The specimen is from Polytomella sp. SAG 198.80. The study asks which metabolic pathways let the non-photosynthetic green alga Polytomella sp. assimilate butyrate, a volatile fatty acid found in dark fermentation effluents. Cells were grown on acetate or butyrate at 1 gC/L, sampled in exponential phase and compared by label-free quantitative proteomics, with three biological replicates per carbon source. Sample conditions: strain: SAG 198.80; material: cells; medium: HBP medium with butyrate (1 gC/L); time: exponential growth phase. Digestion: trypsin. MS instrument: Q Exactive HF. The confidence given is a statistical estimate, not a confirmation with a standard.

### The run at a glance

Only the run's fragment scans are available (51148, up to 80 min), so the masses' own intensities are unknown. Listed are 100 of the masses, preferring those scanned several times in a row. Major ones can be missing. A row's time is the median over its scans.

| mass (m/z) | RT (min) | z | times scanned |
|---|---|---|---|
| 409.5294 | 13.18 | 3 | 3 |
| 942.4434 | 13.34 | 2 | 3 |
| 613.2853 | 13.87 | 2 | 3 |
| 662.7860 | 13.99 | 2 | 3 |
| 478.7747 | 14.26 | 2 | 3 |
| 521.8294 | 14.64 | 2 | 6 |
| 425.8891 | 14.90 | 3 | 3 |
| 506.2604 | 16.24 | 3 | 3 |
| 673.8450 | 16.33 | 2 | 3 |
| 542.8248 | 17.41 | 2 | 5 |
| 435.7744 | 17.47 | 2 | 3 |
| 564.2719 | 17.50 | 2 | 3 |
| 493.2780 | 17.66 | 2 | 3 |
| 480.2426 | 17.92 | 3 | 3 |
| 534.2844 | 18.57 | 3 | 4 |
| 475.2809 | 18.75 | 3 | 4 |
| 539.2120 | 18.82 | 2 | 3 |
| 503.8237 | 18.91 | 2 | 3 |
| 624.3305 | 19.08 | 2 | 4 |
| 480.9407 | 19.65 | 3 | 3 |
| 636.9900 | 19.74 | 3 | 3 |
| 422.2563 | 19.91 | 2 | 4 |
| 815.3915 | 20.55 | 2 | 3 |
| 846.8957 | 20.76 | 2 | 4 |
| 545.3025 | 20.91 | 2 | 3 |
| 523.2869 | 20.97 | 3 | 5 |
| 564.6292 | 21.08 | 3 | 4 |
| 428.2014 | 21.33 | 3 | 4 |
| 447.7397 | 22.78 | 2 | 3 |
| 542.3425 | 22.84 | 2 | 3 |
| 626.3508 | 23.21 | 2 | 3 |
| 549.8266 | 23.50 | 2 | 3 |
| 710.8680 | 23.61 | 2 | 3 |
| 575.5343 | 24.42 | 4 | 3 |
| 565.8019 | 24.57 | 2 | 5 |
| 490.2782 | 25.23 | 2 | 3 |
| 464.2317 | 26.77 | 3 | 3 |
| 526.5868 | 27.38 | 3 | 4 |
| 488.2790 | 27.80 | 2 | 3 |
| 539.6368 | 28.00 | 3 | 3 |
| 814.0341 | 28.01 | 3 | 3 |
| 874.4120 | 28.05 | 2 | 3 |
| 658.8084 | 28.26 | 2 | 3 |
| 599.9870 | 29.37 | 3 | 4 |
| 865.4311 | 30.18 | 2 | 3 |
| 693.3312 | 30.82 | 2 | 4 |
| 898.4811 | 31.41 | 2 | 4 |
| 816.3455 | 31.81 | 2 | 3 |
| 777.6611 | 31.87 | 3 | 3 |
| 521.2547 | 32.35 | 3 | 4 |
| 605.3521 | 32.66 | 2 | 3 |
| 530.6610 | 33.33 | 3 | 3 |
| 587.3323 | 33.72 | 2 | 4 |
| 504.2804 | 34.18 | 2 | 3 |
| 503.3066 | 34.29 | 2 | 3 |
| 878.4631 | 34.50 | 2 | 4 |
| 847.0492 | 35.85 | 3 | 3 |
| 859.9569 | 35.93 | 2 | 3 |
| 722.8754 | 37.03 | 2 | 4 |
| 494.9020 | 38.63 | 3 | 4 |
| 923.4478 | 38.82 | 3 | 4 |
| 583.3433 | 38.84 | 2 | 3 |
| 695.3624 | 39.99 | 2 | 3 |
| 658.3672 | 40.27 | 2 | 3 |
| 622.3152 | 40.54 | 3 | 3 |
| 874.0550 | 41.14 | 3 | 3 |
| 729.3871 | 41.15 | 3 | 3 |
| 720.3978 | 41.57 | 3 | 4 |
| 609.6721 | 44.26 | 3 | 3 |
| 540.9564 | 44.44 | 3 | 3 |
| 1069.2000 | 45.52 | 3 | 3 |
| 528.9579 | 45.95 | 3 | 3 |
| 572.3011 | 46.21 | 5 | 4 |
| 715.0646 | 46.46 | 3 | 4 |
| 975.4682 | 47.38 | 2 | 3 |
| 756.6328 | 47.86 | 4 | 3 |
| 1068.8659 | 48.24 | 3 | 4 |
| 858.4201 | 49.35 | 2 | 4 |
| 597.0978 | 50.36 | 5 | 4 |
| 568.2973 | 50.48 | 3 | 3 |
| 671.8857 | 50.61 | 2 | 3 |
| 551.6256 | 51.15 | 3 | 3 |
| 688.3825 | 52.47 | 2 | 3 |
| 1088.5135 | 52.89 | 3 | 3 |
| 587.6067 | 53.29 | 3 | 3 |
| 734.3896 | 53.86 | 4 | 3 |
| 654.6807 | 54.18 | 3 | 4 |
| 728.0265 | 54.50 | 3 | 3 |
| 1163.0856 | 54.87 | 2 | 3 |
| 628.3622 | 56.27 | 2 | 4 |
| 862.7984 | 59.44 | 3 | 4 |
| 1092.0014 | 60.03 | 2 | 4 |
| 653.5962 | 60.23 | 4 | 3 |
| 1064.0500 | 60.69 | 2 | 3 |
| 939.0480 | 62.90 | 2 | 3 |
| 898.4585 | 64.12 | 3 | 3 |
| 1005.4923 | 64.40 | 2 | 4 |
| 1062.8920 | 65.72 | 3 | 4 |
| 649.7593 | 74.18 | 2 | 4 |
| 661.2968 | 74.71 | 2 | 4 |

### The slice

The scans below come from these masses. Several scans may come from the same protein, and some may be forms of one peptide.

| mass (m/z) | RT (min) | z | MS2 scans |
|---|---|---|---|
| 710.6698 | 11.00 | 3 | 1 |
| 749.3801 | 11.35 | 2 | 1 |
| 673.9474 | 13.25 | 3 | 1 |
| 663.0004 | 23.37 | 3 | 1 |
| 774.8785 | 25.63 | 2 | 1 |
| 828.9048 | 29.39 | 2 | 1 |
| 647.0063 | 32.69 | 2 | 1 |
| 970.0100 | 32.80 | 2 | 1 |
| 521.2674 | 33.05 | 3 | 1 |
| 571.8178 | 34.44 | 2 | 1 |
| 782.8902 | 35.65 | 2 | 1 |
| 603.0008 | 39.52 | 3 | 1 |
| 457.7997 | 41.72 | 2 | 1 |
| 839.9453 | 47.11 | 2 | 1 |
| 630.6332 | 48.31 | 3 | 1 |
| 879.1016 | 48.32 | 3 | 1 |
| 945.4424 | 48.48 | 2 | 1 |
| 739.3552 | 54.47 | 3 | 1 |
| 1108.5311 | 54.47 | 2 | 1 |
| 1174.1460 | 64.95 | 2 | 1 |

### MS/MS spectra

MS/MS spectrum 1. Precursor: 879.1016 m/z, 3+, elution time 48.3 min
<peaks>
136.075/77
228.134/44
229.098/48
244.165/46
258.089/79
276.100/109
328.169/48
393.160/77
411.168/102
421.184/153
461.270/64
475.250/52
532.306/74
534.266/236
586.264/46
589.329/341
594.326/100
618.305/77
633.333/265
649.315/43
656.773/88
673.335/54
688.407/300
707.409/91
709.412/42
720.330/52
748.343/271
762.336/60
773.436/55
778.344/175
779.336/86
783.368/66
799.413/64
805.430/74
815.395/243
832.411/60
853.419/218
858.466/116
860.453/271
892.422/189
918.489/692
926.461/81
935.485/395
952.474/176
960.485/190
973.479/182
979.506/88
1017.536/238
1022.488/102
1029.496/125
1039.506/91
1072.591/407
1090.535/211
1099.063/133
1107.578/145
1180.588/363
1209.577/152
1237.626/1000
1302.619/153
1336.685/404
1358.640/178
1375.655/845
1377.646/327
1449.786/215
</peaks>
Fragment ions:
mz,ion
136.075,imm Y
228.134,internal-VGA
258.089,b3-H2O
276.100,b3
328.169,internal-PMV
421.184,internal-PGHE
461.270,y4
532.306,y5
534.266,internal-PGHEI
589.329,y6
633.333,internal-PGHEIV
688.407,y7
918.489,y9
935.485,y18++
1090.535,y21-NH3++
1099.063,y21++
1180.588,y22++
1237.626,y12
1336.685,y13
1449.786,y14
Call: MGSYPMVPGHEIVGYVTEVGANVTK (99%)

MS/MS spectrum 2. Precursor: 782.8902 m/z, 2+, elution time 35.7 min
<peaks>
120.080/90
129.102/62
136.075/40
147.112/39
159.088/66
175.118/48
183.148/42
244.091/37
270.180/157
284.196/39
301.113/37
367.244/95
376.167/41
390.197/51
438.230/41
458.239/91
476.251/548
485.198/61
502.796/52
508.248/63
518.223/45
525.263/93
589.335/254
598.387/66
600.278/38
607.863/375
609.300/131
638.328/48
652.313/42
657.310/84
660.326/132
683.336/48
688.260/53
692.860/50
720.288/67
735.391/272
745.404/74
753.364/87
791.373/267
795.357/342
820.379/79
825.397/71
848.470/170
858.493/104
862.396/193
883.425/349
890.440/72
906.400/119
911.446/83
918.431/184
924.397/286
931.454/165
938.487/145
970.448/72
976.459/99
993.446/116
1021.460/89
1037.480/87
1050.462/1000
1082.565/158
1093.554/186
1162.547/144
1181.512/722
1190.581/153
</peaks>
Fragment ions:
mz,ion
129.102,a2
147.112,y1
270.180,b3
284.196,internal-GII
458.239,y4-H2O
476.251,y4
589.335,y5
993.446,y9
1050.462,y10
1181.512,y11
Call: VGIIMGSDSDLPTMK via the M+1 peak (99%)

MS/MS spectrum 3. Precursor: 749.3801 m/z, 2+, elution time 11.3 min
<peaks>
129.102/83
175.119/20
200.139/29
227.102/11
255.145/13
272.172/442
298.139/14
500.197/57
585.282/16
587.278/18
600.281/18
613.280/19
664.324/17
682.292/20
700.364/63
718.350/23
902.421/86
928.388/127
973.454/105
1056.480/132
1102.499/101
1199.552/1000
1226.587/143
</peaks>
Fragment ions:
mz,ion
175.119,y1
200.139,internal-AK
227.102,internal-PE
255.145,y2-NH3
272.172,y2
298.139,internal-PEA
500.197,internal-PEASD
587.278,y5
600.281,y11++
613.280,internal-PEASDI
664.324,y12++
700.364,y6
902.421,y8
973.454,y9
1102.499,y10
1199.552,y11
1226.587,b12
Call: VAKPEASDIAEDPR (99%)

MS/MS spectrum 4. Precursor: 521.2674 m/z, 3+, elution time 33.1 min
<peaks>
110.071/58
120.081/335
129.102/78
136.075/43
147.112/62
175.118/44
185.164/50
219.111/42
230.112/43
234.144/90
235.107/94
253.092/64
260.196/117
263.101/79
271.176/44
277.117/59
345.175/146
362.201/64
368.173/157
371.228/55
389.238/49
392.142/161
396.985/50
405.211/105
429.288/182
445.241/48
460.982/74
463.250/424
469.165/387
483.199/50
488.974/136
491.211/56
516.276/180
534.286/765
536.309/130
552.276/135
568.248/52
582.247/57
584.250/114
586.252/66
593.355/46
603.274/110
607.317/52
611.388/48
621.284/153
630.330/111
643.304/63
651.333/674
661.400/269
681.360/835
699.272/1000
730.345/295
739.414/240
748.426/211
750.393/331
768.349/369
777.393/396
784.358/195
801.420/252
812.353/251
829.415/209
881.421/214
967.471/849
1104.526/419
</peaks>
Fragment ions:
mz,ion
120.081,imm F
129.102,y1-H2O
147.112,y1
234.144,y2
345.175,y3-NH3
362.201,y3
405.211,b3
445.241,y4-H2O
463.250,y4
516.276,y5-H2O
534.286,y5
552.276,b4
681.360,y6
768.349,b6
Call: FKEFSELFATQSK (99%)

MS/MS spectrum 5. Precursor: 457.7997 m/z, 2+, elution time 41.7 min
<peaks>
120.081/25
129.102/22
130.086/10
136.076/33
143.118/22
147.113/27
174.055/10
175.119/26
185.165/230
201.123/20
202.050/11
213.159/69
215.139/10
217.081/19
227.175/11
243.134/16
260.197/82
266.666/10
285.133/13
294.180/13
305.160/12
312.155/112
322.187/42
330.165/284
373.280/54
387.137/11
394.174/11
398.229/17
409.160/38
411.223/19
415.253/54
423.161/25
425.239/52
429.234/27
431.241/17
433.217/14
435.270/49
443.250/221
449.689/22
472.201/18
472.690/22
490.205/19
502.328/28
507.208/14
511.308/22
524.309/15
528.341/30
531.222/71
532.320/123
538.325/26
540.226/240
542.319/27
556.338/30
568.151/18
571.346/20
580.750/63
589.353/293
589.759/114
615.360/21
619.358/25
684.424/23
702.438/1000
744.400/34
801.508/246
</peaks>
Fragment ions:
mz,ion
129.102,y1-H2O
130.086,y1-NH3
147.113,y1
185.165,a2
201.123,internal-LS
213.159,b2
215.139,internal-EL-CO
217.081,internal-SE
227.175,internal-LL
243.134,internal-EL
260.197,y2
312.155,internal-LSE-H2O
330.165,internal-LSE
373.280,y3
429.234,internal-VLSE
443.250,internal-LSEL
502.328,y4
524.309,b5-H2O
542.319,b5
571.346,y5-H2O
589.353,y5
684.424,y6-H2O
702.438,y6
801.508,y7
Call: LVLSELLK (99%)

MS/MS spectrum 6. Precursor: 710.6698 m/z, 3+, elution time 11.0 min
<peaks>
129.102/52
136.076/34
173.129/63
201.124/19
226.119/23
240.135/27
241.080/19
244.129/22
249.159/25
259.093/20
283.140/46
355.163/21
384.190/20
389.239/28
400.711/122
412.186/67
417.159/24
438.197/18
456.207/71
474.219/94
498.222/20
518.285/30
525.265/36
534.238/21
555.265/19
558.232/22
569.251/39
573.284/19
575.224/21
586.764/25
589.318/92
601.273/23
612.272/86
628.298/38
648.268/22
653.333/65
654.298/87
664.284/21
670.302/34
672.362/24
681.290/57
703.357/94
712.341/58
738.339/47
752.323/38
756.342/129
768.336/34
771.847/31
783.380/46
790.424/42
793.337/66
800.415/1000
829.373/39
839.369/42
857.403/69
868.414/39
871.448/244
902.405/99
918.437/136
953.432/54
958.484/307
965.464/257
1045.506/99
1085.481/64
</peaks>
Fragment ions:
mz,ion
129.102,y1-H2O
226.119,b2-H2O
244.129,b2
283.140,internal-PGQ
355.163,b3-H2O
384.190,internal-TPGQ
389.239,y3
400.711,y7++
456.207,b4-H2O
474.219,b4
518.285,y4
525.265,internal-PNAEI
534.238,b11-H2O++
586.764,b12++
589.318,y5
628.298,b6
703.357,y6
738.339,b7-H2O
756.342,b7
771.847,y16-NH3++
783.380,y7-NH3
800.415,y7
857.403,b8
871.448,y8
953.432,b10-H2O
958.484,y9
1045.506,y10
1085.481,b11
Call: KDETPGQTGGNSSAPNAEIEK (99%)

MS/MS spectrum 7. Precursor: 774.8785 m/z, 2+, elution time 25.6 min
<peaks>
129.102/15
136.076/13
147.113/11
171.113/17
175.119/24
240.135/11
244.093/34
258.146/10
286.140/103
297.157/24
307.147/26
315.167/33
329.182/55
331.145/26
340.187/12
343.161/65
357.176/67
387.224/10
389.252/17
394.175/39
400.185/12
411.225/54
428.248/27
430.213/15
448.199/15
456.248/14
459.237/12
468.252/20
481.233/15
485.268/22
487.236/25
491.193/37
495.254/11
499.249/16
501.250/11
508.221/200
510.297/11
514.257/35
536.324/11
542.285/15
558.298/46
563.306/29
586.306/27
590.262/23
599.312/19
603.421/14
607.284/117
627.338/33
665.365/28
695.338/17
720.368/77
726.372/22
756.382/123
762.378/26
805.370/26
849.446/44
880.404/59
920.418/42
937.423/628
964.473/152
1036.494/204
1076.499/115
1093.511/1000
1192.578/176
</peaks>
Fragment ions:
mz,ion
129.102,y1-H2O
147.113,y1
171.113,b2
244.093,internal-GDA
258.146,a3
286.140,b3
307.147,y2
329.182,a4
331.145,internal-GC[Carbamidomethyl]L
343.161,internal-GDAV
357.176,b4
394.175,y3
428.248,a5
430.213,internal-VGC[Carbamidomethyl]L
456.248,b5
487.236,internal-C[Carbamidomethyl]LVN
491.193,y4-NH3
495.254,b6-H2O
508.221,y4
590.262,y5-NH3
607.284,y5
720.368,y6
880.404,y7
937.423,y8
1036.494,y9
1076.499,y10-NH3
1093.511,y10
1192.578,y11
Call: IGDAVGVGC[Carbamidomethyl]LVNSC[Carbamidomethyl]K (99%)

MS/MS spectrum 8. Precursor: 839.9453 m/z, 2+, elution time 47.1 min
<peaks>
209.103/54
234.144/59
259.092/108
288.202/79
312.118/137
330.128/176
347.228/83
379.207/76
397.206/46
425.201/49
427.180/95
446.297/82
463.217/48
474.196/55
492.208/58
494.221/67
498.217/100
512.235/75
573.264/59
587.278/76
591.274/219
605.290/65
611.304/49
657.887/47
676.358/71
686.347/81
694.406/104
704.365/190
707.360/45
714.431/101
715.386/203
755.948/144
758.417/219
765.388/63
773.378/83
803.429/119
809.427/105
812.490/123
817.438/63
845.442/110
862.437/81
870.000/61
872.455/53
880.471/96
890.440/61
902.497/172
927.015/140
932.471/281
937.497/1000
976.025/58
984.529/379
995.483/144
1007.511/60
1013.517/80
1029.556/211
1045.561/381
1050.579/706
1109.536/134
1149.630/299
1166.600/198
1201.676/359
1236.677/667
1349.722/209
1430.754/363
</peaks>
Fragment ions:
mz,ion
234.144,y2
259.092,b2
312.118,b3-H2O
330.128,b3
347.228,y3
425.201,b4-H2O
446.297,y4
463.217,internal-DTFV
512.235,b5-H2O
611.304,b6-H2O
694.406,y6
809.427,y7
880.471,y8
937.497,y9
1050.579,y10
1236.677,y12
Call: EEALSVLGADTFVISK (99%)

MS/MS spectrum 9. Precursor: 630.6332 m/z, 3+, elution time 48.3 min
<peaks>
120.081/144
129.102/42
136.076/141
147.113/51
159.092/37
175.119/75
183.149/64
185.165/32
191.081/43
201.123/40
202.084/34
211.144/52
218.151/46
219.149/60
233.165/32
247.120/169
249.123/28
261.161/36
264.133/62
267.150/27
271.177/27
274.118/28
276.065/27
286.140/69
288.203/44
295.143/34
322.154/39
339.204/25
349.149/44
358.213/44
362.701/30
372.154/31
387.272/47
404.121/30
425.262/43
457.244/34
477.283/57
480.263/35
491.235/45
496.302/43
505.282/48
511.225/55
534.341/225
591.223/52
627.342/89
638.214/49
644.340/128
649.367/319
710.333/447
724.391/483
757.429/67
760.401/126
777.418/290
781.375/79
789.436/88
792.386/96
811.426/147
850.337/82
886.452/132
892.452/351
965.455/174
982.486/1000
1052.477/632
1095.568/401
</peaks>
Fragment ions:
mz,ion
120.081,imm F
136.076,imm Y
175.119,y1
271.177,y2-NH3
288.203,y2
349.149,internal-SNF
387.272,y3
404.121,internal-C[Carbamidomethyl]DQ
534.341,y4
649.367,y5
760.401,y6-NH3
777.418,y6
892.452,y7
1052.477,y8
Call: GGYSNFLVC[Carbamidomethyl]DQDFVLR (99%)
Probably mixed in: QYPIFFIGNSPMAHLR [z=3] - y3 425.262, y4 496.302, y5 627.342, y6 724.391, y7 811.426, y9 982.486, y10 1095.568

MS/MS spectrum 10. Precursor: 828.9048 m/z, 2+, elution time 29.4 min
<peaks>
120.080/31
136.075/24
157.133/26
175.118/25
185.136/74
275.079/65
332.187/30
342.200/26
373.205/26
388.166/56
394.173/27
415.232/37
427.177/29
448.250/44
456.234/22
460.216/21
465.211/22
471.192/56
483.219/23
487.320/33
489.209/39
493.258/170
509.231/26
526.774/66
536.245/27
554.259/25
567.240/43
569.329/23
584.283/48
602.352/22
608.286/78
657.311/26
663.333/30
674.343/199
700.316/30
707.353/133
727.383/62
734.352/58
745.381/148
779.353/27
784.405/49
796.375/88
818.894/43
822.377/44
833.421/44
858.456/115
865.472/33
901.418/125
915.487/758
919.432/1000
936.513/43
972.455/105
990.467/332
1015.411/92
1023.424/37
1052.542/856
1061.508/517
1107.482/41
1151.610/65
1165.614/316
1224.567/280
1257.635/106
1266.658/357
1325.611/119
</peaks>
Fragment ions:
mz,ion
120.080,imm F
136.075,imm Y
157.133,a2
415.232,b4-H2O
427.177,internal-PDVD
460.216,y9++
483.219,internal-FTYA
493.258,y5
608.286,y6
707.353,y7
822.377,y8
901.418,y9-H2O
919.432,y9
972.455,y10-H2O
990.467,y10
1061.508,y11
1224.567,y12
1325.611,y13
Call: AIFTYAAPDVDGTSTK (99%)

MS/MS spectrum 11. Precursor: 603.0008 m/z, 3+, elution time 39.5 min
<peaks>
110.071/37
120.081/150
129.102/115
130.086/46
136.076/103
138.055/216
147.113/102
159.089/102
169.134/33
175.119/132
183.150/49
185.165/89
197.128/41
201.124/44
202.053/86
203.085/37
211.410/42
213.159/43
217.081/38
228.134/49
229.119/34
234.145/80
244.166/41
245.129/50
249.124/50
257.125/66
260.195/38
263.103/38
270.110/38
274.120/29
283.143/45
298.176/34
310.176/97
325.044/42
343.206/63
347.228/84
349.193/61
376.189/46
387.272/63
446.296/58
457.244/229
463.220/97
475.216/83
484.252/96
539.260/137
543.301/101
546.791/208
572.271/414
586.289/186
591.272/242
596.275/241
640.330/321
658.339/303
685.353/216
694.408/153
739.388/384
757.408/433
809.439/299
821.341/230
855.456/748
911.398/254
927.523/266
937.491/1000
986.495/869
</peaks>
Relative to scan 8, this peptide measures about 128.10 Da heavier. Shared peaks include scan 8's y2, y3, y4, y6, y7 and y9.
Fragment ions:
mz,ion
120.081,imm F
129.102,y1-H2O
130.086,y1-NH3
147.113,y1
234.145,y2
347.228,y3
446.296,y4
463.220,internal-DTFV
640.330,b6-H2O
658.339,b6
694.408,y6
739.388,b7-H2O
757.408,b7
809.439,y7
927.523,b9
937.491,y9
Call: KEEALSVLGADTFVISK (99%)

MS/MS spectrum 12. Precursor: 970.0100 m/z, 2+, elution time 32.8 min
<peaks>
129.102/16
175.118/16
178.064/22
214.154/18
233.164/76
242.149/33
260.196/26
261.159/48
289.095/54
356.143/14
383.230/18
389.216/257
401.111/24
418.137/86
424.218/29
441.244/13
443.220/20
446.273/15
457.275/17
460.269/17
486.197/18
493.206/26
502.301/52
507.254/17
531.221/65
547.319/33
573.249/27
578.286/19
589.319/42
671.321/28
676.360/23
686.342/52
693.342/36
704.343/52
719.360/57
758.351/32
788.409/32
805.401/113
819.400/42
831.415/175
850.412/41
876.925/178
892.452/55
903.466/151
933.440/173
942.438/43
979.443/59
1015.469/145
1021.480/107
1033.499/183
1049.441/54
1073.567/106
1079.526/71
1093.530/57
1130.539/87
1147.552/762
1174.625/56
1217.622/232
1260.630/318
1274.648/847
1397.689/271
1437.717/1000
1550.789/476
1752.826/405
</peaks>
Fragment ions:
mz,ion
129.102,y1-H2O
214.154,internal-IQ-CO
233.164,a2
242.149,internal-IQ
260.196,y2
261.159,b2
389.216,b3
460.269,y4
502.301,b4
589.319,y5
686.342,y6-H2O
704.343,y6
719.360,y14++
831.415,b16-H2O++
903.466,y8
1073.567,y10
1217.622,y12
1274.648,y13
1437.717,y14
1550.789,b15
Call: FIQLYGGSGLAKDEAELK (99%)

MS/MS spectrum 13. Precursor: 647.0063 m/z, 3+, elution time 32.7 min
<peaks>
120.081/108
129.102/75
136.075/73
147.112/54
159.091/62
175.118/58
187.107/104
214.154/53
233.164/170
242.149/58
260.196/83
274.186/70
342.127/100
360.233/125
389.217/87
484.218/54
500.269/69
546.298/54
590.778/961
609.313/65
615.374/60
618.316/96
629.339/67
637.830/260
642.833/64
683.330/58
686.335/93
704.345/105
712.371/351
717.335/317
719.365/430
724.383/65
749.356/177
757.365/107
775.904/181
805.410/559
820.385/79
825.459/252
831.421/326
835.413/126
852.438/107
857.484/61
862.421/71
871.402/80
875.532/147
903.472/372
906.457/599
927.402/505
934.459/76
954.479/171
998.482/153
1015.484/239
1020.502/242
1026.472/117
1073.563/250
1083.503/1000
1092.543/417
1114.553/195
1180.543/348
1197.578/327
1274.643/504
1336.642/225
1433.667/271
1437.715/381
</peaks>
Same neutral mass as scan 12, in a different charge state and at about the same time. The peaks in common include that scan's b3, y2, y6, y8, y10, y13, y14 and y14++.
Fragment ions:
mz,ion
120.081,imm F
129.102,y1-H2O
136.075,imm Y
147.112,y1
233.164,a2
242.149,internal-GLA
260.196,y2
389.217,b3
500.269,y9-NH3++
609.313,y12++
637.830,y13++
686.335,y6-H2O
704.345,y6
719.365,y14++
775.904,b15++
831.421,b16-H2O++
903.472,y8
1073.563,y10
1274.643,y13
1437.715,y14
Call: FIQLYGGSGLAKDEAELK (90%)

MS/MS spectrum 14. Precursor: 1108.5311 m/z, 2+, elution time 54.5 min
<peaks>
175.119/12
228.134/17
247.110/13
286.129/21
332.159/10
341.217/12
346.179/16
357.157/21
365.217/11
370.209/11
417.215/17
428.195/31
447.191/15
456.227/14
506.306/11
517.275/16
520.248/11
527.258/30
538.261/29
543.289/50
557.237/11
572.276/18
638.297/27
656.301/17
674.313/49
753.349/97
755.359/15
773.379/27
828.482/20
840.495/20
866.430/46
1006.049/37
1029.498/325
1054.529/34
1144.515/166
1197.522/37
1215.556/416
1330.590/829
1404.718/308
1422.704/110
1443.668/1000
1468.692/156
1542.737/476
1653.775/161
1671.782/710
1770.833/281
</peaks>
Fragment ions:
mz,ion
175.119,y1
228.134,b3
428.195,b5-H2O
447.191,internal-SMVE
520.248,y4-H2O
527.258,b6-H2O
538.261,y4
656.301,b7-H2O
674.313,b7
753.349,y6
773.379,b8
866.430,y7
1029.498,y8
1054.529,b11-H2O
1144.515,y9
1215.556,y10
1330.590,y11
1443.668,y12
1542.737,y13
1653.775,y14-H2O
1671.782,y14
1770.833,y15
Call: GVASMVEVIDADYINTAYER (99%)

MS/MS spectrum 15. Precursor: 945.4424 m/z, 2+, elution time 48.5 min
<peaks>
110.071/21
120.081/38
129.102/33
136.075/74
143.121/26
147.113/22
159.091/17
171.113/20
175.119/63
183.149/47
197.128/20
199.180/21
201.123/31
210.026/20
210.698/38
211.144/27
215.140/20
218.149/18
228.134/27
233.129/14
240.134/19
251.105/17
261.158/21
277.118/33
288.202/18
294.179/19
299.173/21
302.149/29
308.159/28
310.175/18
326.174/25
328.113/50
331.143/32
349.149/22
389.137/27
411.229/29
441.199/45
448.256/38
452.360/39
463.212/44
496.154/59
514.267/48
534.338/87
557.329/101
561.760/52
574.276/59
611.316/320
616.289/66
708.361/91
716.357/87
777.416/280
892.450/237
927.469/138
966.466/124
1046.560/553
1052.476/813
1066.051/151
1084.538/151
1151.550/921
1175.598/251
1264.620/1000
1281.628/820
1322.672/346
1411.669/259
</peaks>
The same neutral mass as scan 9, at another charge and at about the same time. The peaks in common include that scan's y1, y2, y4, y6, y7 and y8.
Fragment ions:
mz,ion
120.081,imm F
136.075,imm Y
175.119,y1
261.158,internal-FL
288.202,y2
349.149,internal-SNF
534.338,y4
777.416,y6
892.450,y7
1052.476,y8
1151.550,y9
1264.620,y10
Call: GGYSNFLVC[Carbamidomethyl]DQDFVLR (99%)

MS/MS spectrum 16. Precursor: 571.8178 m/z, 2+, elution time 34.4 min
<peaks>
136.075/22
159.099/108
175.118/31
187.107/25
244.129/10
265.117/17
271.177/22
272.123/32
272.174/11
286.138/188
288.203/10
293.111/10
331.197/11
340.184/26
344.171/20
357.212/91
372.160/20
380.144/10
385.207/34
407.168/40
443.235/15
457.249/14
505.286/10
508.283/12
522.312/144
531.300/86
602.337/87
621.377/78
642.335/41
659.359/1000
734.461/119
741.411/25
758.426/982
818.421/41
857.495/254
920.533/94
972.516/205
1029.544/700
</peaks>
Fragment ions:
mz,ion
175.118,y1
271.177,y2-NH3
272.123,internal-GDV
286.138,b3
288.203,y2
357.212,a4
385.207,b4
457.249,y3-NH3
531.300,y4
602.337,y5
642.335,y6-NH3
659.359,y6
758.426,y7
857.495,y8
972.516,y9
1029.544,y10
Call: IGDVVGAGWIR (75%)

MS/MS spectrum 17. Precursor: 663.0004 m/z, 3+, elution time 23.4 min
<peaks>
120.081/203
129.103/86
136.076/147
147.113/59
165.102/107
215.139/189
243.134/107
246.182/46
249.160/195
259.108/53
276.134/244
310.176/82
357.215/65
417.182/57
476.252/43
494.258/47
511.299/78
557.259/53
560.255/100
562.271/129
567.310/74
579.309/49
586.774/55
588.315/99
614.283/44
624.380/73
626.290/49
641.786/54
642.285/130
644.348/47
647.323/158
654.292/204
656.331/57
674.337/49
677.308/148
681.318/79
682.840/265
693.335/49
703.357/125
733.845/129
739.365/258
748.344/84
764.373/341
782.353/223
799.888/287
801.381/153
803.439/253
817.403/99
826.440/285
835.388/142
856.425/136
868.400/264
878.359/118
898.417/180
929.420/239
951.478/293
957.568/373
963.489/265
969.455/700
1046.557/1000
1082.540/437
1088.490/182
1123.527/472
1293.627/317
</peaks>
Fragment ions:
mz,ion
120.081,imm F
129.103,y1-H2O
136.076,imm Y
147.113,y1
246.182,y2
259.108,b2-NH3
276.134,b2
357.215,y3-NH3
476.252,internal-QIAY
511.299,y4
562.271,y9++
624.380,y5
647.323,y11++
674.337,y12-NH3++
682.840,y12++
764.373,y13++
799.888,y14++
826.440,y7
856.425,y15++
963.489,y8
1123.527,y9
1293.627,y11
Call: FQIAYAGIC[Carbamidomethyl]HSDLHQVK (99%)
Probably mixed in: ASPDKVSDAGGAFQC[Carbamidomethyl]AFEK [z=3] - y4 494.258, y5 654.292, y6 782.353, y7 929.420

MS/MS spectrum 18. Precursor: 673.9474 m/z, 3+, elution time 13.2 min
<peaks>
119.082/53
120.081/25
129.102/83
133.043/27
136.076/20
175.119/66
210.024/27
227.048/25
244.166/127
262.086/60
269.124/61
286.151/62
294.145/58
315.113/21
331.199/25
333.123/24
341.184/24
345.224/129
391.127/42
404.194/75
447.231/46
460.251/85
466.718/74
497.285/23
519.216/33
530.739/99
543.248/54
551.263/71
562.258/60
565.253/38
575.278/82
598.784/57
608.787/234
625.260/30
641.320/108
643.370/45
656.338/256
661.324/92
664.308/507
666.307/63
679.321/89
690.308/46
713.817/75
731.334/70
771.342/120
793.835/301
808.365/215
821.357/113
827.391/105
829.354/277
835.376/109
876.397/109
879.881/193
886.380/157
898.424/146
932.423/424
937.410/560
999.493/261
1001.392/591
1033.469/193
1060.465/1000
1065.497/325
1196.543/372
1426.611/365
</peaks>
Fragment ions:
mz,ion
120.081,imm F
129.102,y1-H2O
133.043,imm C(cam)
244.166,y2
262.086,b2
315.113,internal-C[Carbamidomethyl]TA-H2O
333.123,internal-C[Carbamidomethyl]TA
391.127,internal-C[Carbamidomethyl]TE
404.194,y3
551.263,y4
598.784,y9++
679.321,y5
713.817,y11++
793.835,y12++
808.365,y6
829.354,y13++
879.881,y14++
937.410,y7
1065.497,y8
1196.543,y9
Call: TC[Carbamidomethyl]TAC[Carbamidomethyl]TEMKEEQFC[Carbamidomethyl]PK (99%)

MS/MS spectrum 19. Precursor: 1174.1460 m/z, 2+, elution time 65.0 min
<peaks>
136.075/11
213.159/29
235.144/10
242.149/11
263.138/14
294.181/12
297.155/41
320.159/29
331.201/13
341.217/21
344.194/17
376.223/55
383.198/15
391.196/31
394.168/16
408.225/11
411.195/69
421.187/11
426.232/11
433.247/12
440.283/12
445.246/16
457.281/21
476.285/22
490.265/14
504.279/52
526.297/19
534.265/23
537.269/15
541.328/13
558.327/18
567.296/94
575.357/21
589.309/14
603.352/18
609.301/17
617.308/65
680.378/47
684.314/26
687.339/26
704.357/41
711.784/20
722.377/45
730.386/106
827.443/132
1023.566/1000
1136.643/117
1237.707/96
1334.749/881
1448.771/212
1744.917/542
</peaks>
Fragment ions:
mz,ion
136.075,imm Y
213.159,b2
235.144,internal-VY-CO
263.138,internal-VY
294.181,y2
297.155,internal-PAQ
320.159,internal-YVG
344.194,internal-PVF
376.223,b3
391.196,internal-YVGA
411.195,internal-PAQN
421.187,internal-FLC[Carbamidomethyl]
426.232,internal-NPTL
457.281,b4-H2O
567.296,y4
575.357,a6
603.352,b6
609.301,internal-PAQNPT
617.308,internal-PVFLC[Carbamidomethyl]
680.378,y5
827.443,y6
1023.566,y8
1136.643,y9
1237.707,y10
1334.749,y11
1448.771,y12
1744.917,y15
Call: LVYVGAPAQNPTLPVFLC[Carbamidomethyl]LFK (99%)

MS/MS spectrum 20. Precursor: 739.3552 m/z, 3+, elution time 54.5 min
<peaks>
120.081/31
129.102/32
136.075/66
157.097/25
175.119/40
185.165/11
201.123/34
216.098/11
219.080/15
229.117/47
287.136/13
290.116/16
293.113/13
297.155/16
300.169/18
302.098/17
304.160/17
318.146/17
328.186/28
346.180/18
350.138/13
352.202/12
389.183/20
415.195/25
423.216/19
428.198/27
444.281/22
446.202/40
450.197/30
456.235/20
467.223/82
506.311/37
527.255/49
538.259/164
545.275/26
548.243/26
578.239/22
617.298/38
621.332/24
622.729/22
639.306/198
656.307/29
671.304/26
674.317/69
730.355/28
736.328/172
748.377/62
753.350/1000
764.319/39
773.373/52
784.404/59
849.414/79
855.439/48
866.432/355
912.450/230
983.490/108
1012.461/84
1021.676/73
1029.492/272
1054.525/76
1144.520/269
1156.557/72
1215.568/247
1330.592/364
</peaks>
Same neutral mass as scan 14, in a different charge state and at about the same time. Recurring here: scan 14's y1, y4, y6, y7, y8, y9, y10 and y11.
Fragment ions:
mz,ion
129.102,a2
136.075,imm Y
157.097,b2
175.119,y1
201.123,internal-VE-CO
216.098,internal-NT
219.080,internal-SM
229.117,internal-VE
287.136,y2-NH3
290.116,internal-ASM
293.113,internal-YE
297.155,b4-H2O
302.098,internal-DAD
304.160,y2
318.146,internal-SMV
328.186,internal-VEV
389.183,internal-VASM
428.198,b5-H2O
446.202,b5
450.197,y3-NH3
467.223,y3
527.255,b6-H2O
538.259,y4
545.275,b6
639.306,y5
656.307,b7-H2O
674.317,b7
736.328,y6-NH3
753.350,y6
773.373,b8
849.414,y7-NH3
866.432,y7
983.490,b10-H2O
1012.461,y8-NH3
1029.492,y8
1054.525,b11-H2O
1144.520,y9
1215.568,y10
1330.592,y11
Call: GVASMVEVIDADYINTAYER (99%)

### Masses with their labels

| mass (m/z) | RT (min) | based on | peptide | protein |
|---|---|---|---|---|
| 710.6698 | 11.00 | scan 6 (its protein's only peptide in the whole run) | KDETPGQTGGNSSAPNAEIEK | Uncharacterized protein (A0A7S0V9C7) (rests on one peptide) |
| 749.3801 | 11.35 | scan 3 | VAKPEASDIAEDPR | Enoyl reductase (ER) domain-containing protein (A0A7S0UZI6) |
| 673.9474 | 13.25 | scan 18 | TC[Carbamidomethyl]TAC[Carbamidomethyl]TEMKEEQFC[Carbamidomethyl]PK | Enoyl reductase (ER) domain-containing protein (A0A7S0UZI6) |
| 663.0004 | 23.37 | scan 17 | FQIAYAGIC[Carbamidomethyl]HSDLHQVK | Enoyl reductase (ER) domain-containing protein (A0A7S0UZI6) |
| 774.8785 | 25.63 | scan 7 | IGDAVGVGC[Carbamidomethyl]LVNSC[Carbamidomethyl]K | Enoyl reductase (ER) domain-containing protein (A0A7S0UZI6) |
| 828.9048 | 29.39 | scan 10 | AIFTYAAPDVDGTSTK | Enoyl reductase (ER) domain-containing protein (A0A7S0UZI6) |
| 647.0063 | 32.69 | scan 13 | FIQLYGGSGLAKDEAELK | Enoyl reductase (ER) domain-containing protein (A0A7S0UZI6) |
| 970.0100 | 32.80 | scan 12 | FIQLYGGSGLAKDEAELK | Enoyl reductase (ER) domain-containing protein (A0A7S0UZI6) |
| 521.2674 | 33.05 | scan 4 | FKEFSELFATQSK | Enoyl reductase (ER) domain-containing protein (A0A7S0UZI6) |
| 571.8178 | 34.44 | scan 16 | IGDVVGAGWIR (uncertain) | - |
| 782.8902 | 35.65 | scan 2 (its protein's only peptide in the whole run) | VGIIMGSDSDLPTMK via the M+1 peak | phosphoribosylaminoimidazole carboxylase (A0A7S0VHZ4) (rests on one peptide) |
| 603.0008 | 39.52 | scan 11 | KEEALSVLGADTFVISK | Enoyl reductase (ER) domain-containing protein (A0A7S0UZI6) |
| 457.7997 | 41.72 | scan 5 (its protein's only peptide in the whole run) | LVLSELLK | phosphoribosylaminoimidazole carboxylase (A0A7S0VHZ4) (rests on one peptide) |
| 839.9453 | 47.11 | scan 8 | EEALSVLGADTFVISK | Enoyl reductase (ER) domain-containing protein (A0A7S0UZI6) |
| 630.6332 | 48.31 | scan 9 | GGYSNFLVC[Carbamidomethyl]DQDFVLR | Enoyl reductase (ER) domain-containing protein (A0A7S0UZI6) |
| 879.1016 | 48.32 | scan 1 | MGSYPMVPGHEIVGYVTEVGANVTK | Enoyl reductase (ER) domain-containing protein (A0A7S0UZI6) |
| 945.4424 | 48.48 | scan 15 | GGYSNFLVC[Carbamidomethyl]DQDFVLR | Enoyl reductase (ER) domain-containing protein (A0A7S0UZI6) |
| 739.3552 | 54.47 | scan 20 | GVASMVEVIDADYINTAYER | Enoyl reductase (ER) domain-containing protein (A0A7S0UZI6) |
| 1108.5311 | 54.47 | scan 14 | GVASMVEVIDADYINTAYER | Enoyl reductase (ER) domain-containing protein (A0A7S0UZI6) |
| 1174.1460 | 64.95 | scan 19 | LVYVGAPAQNPTLPVFLC[Carbamidomethyl]LFK | Enoyl reductase (ER) domain-containing protein (A0A7S0UZI6) |

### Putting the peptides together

- Scans 1, 3, 4, 7, 8, 9, 10, 11, 12, 13, 14, 15, 17, 18, 19 and 20: 13 peptides of Enoyl reductase (ER) domain-containing protein (PPAR00522_LOCUS9525, A0A7S0UZI6, Polytomella parva). These scans cover residues 6-19, 43-73, 111-127, 132-156, 159-221, 290-306, 344-364 and 390-409 of its 429 residues.
- Scans 2 and 5: 2 peptides of phosphoribosylaminoimidazole carboxylase (PPAR00522_LOCUS19010, A0A7S0VHZ4, Polytomella parva). These scans cover residues 88-95 and 130-144 of its 296 residues.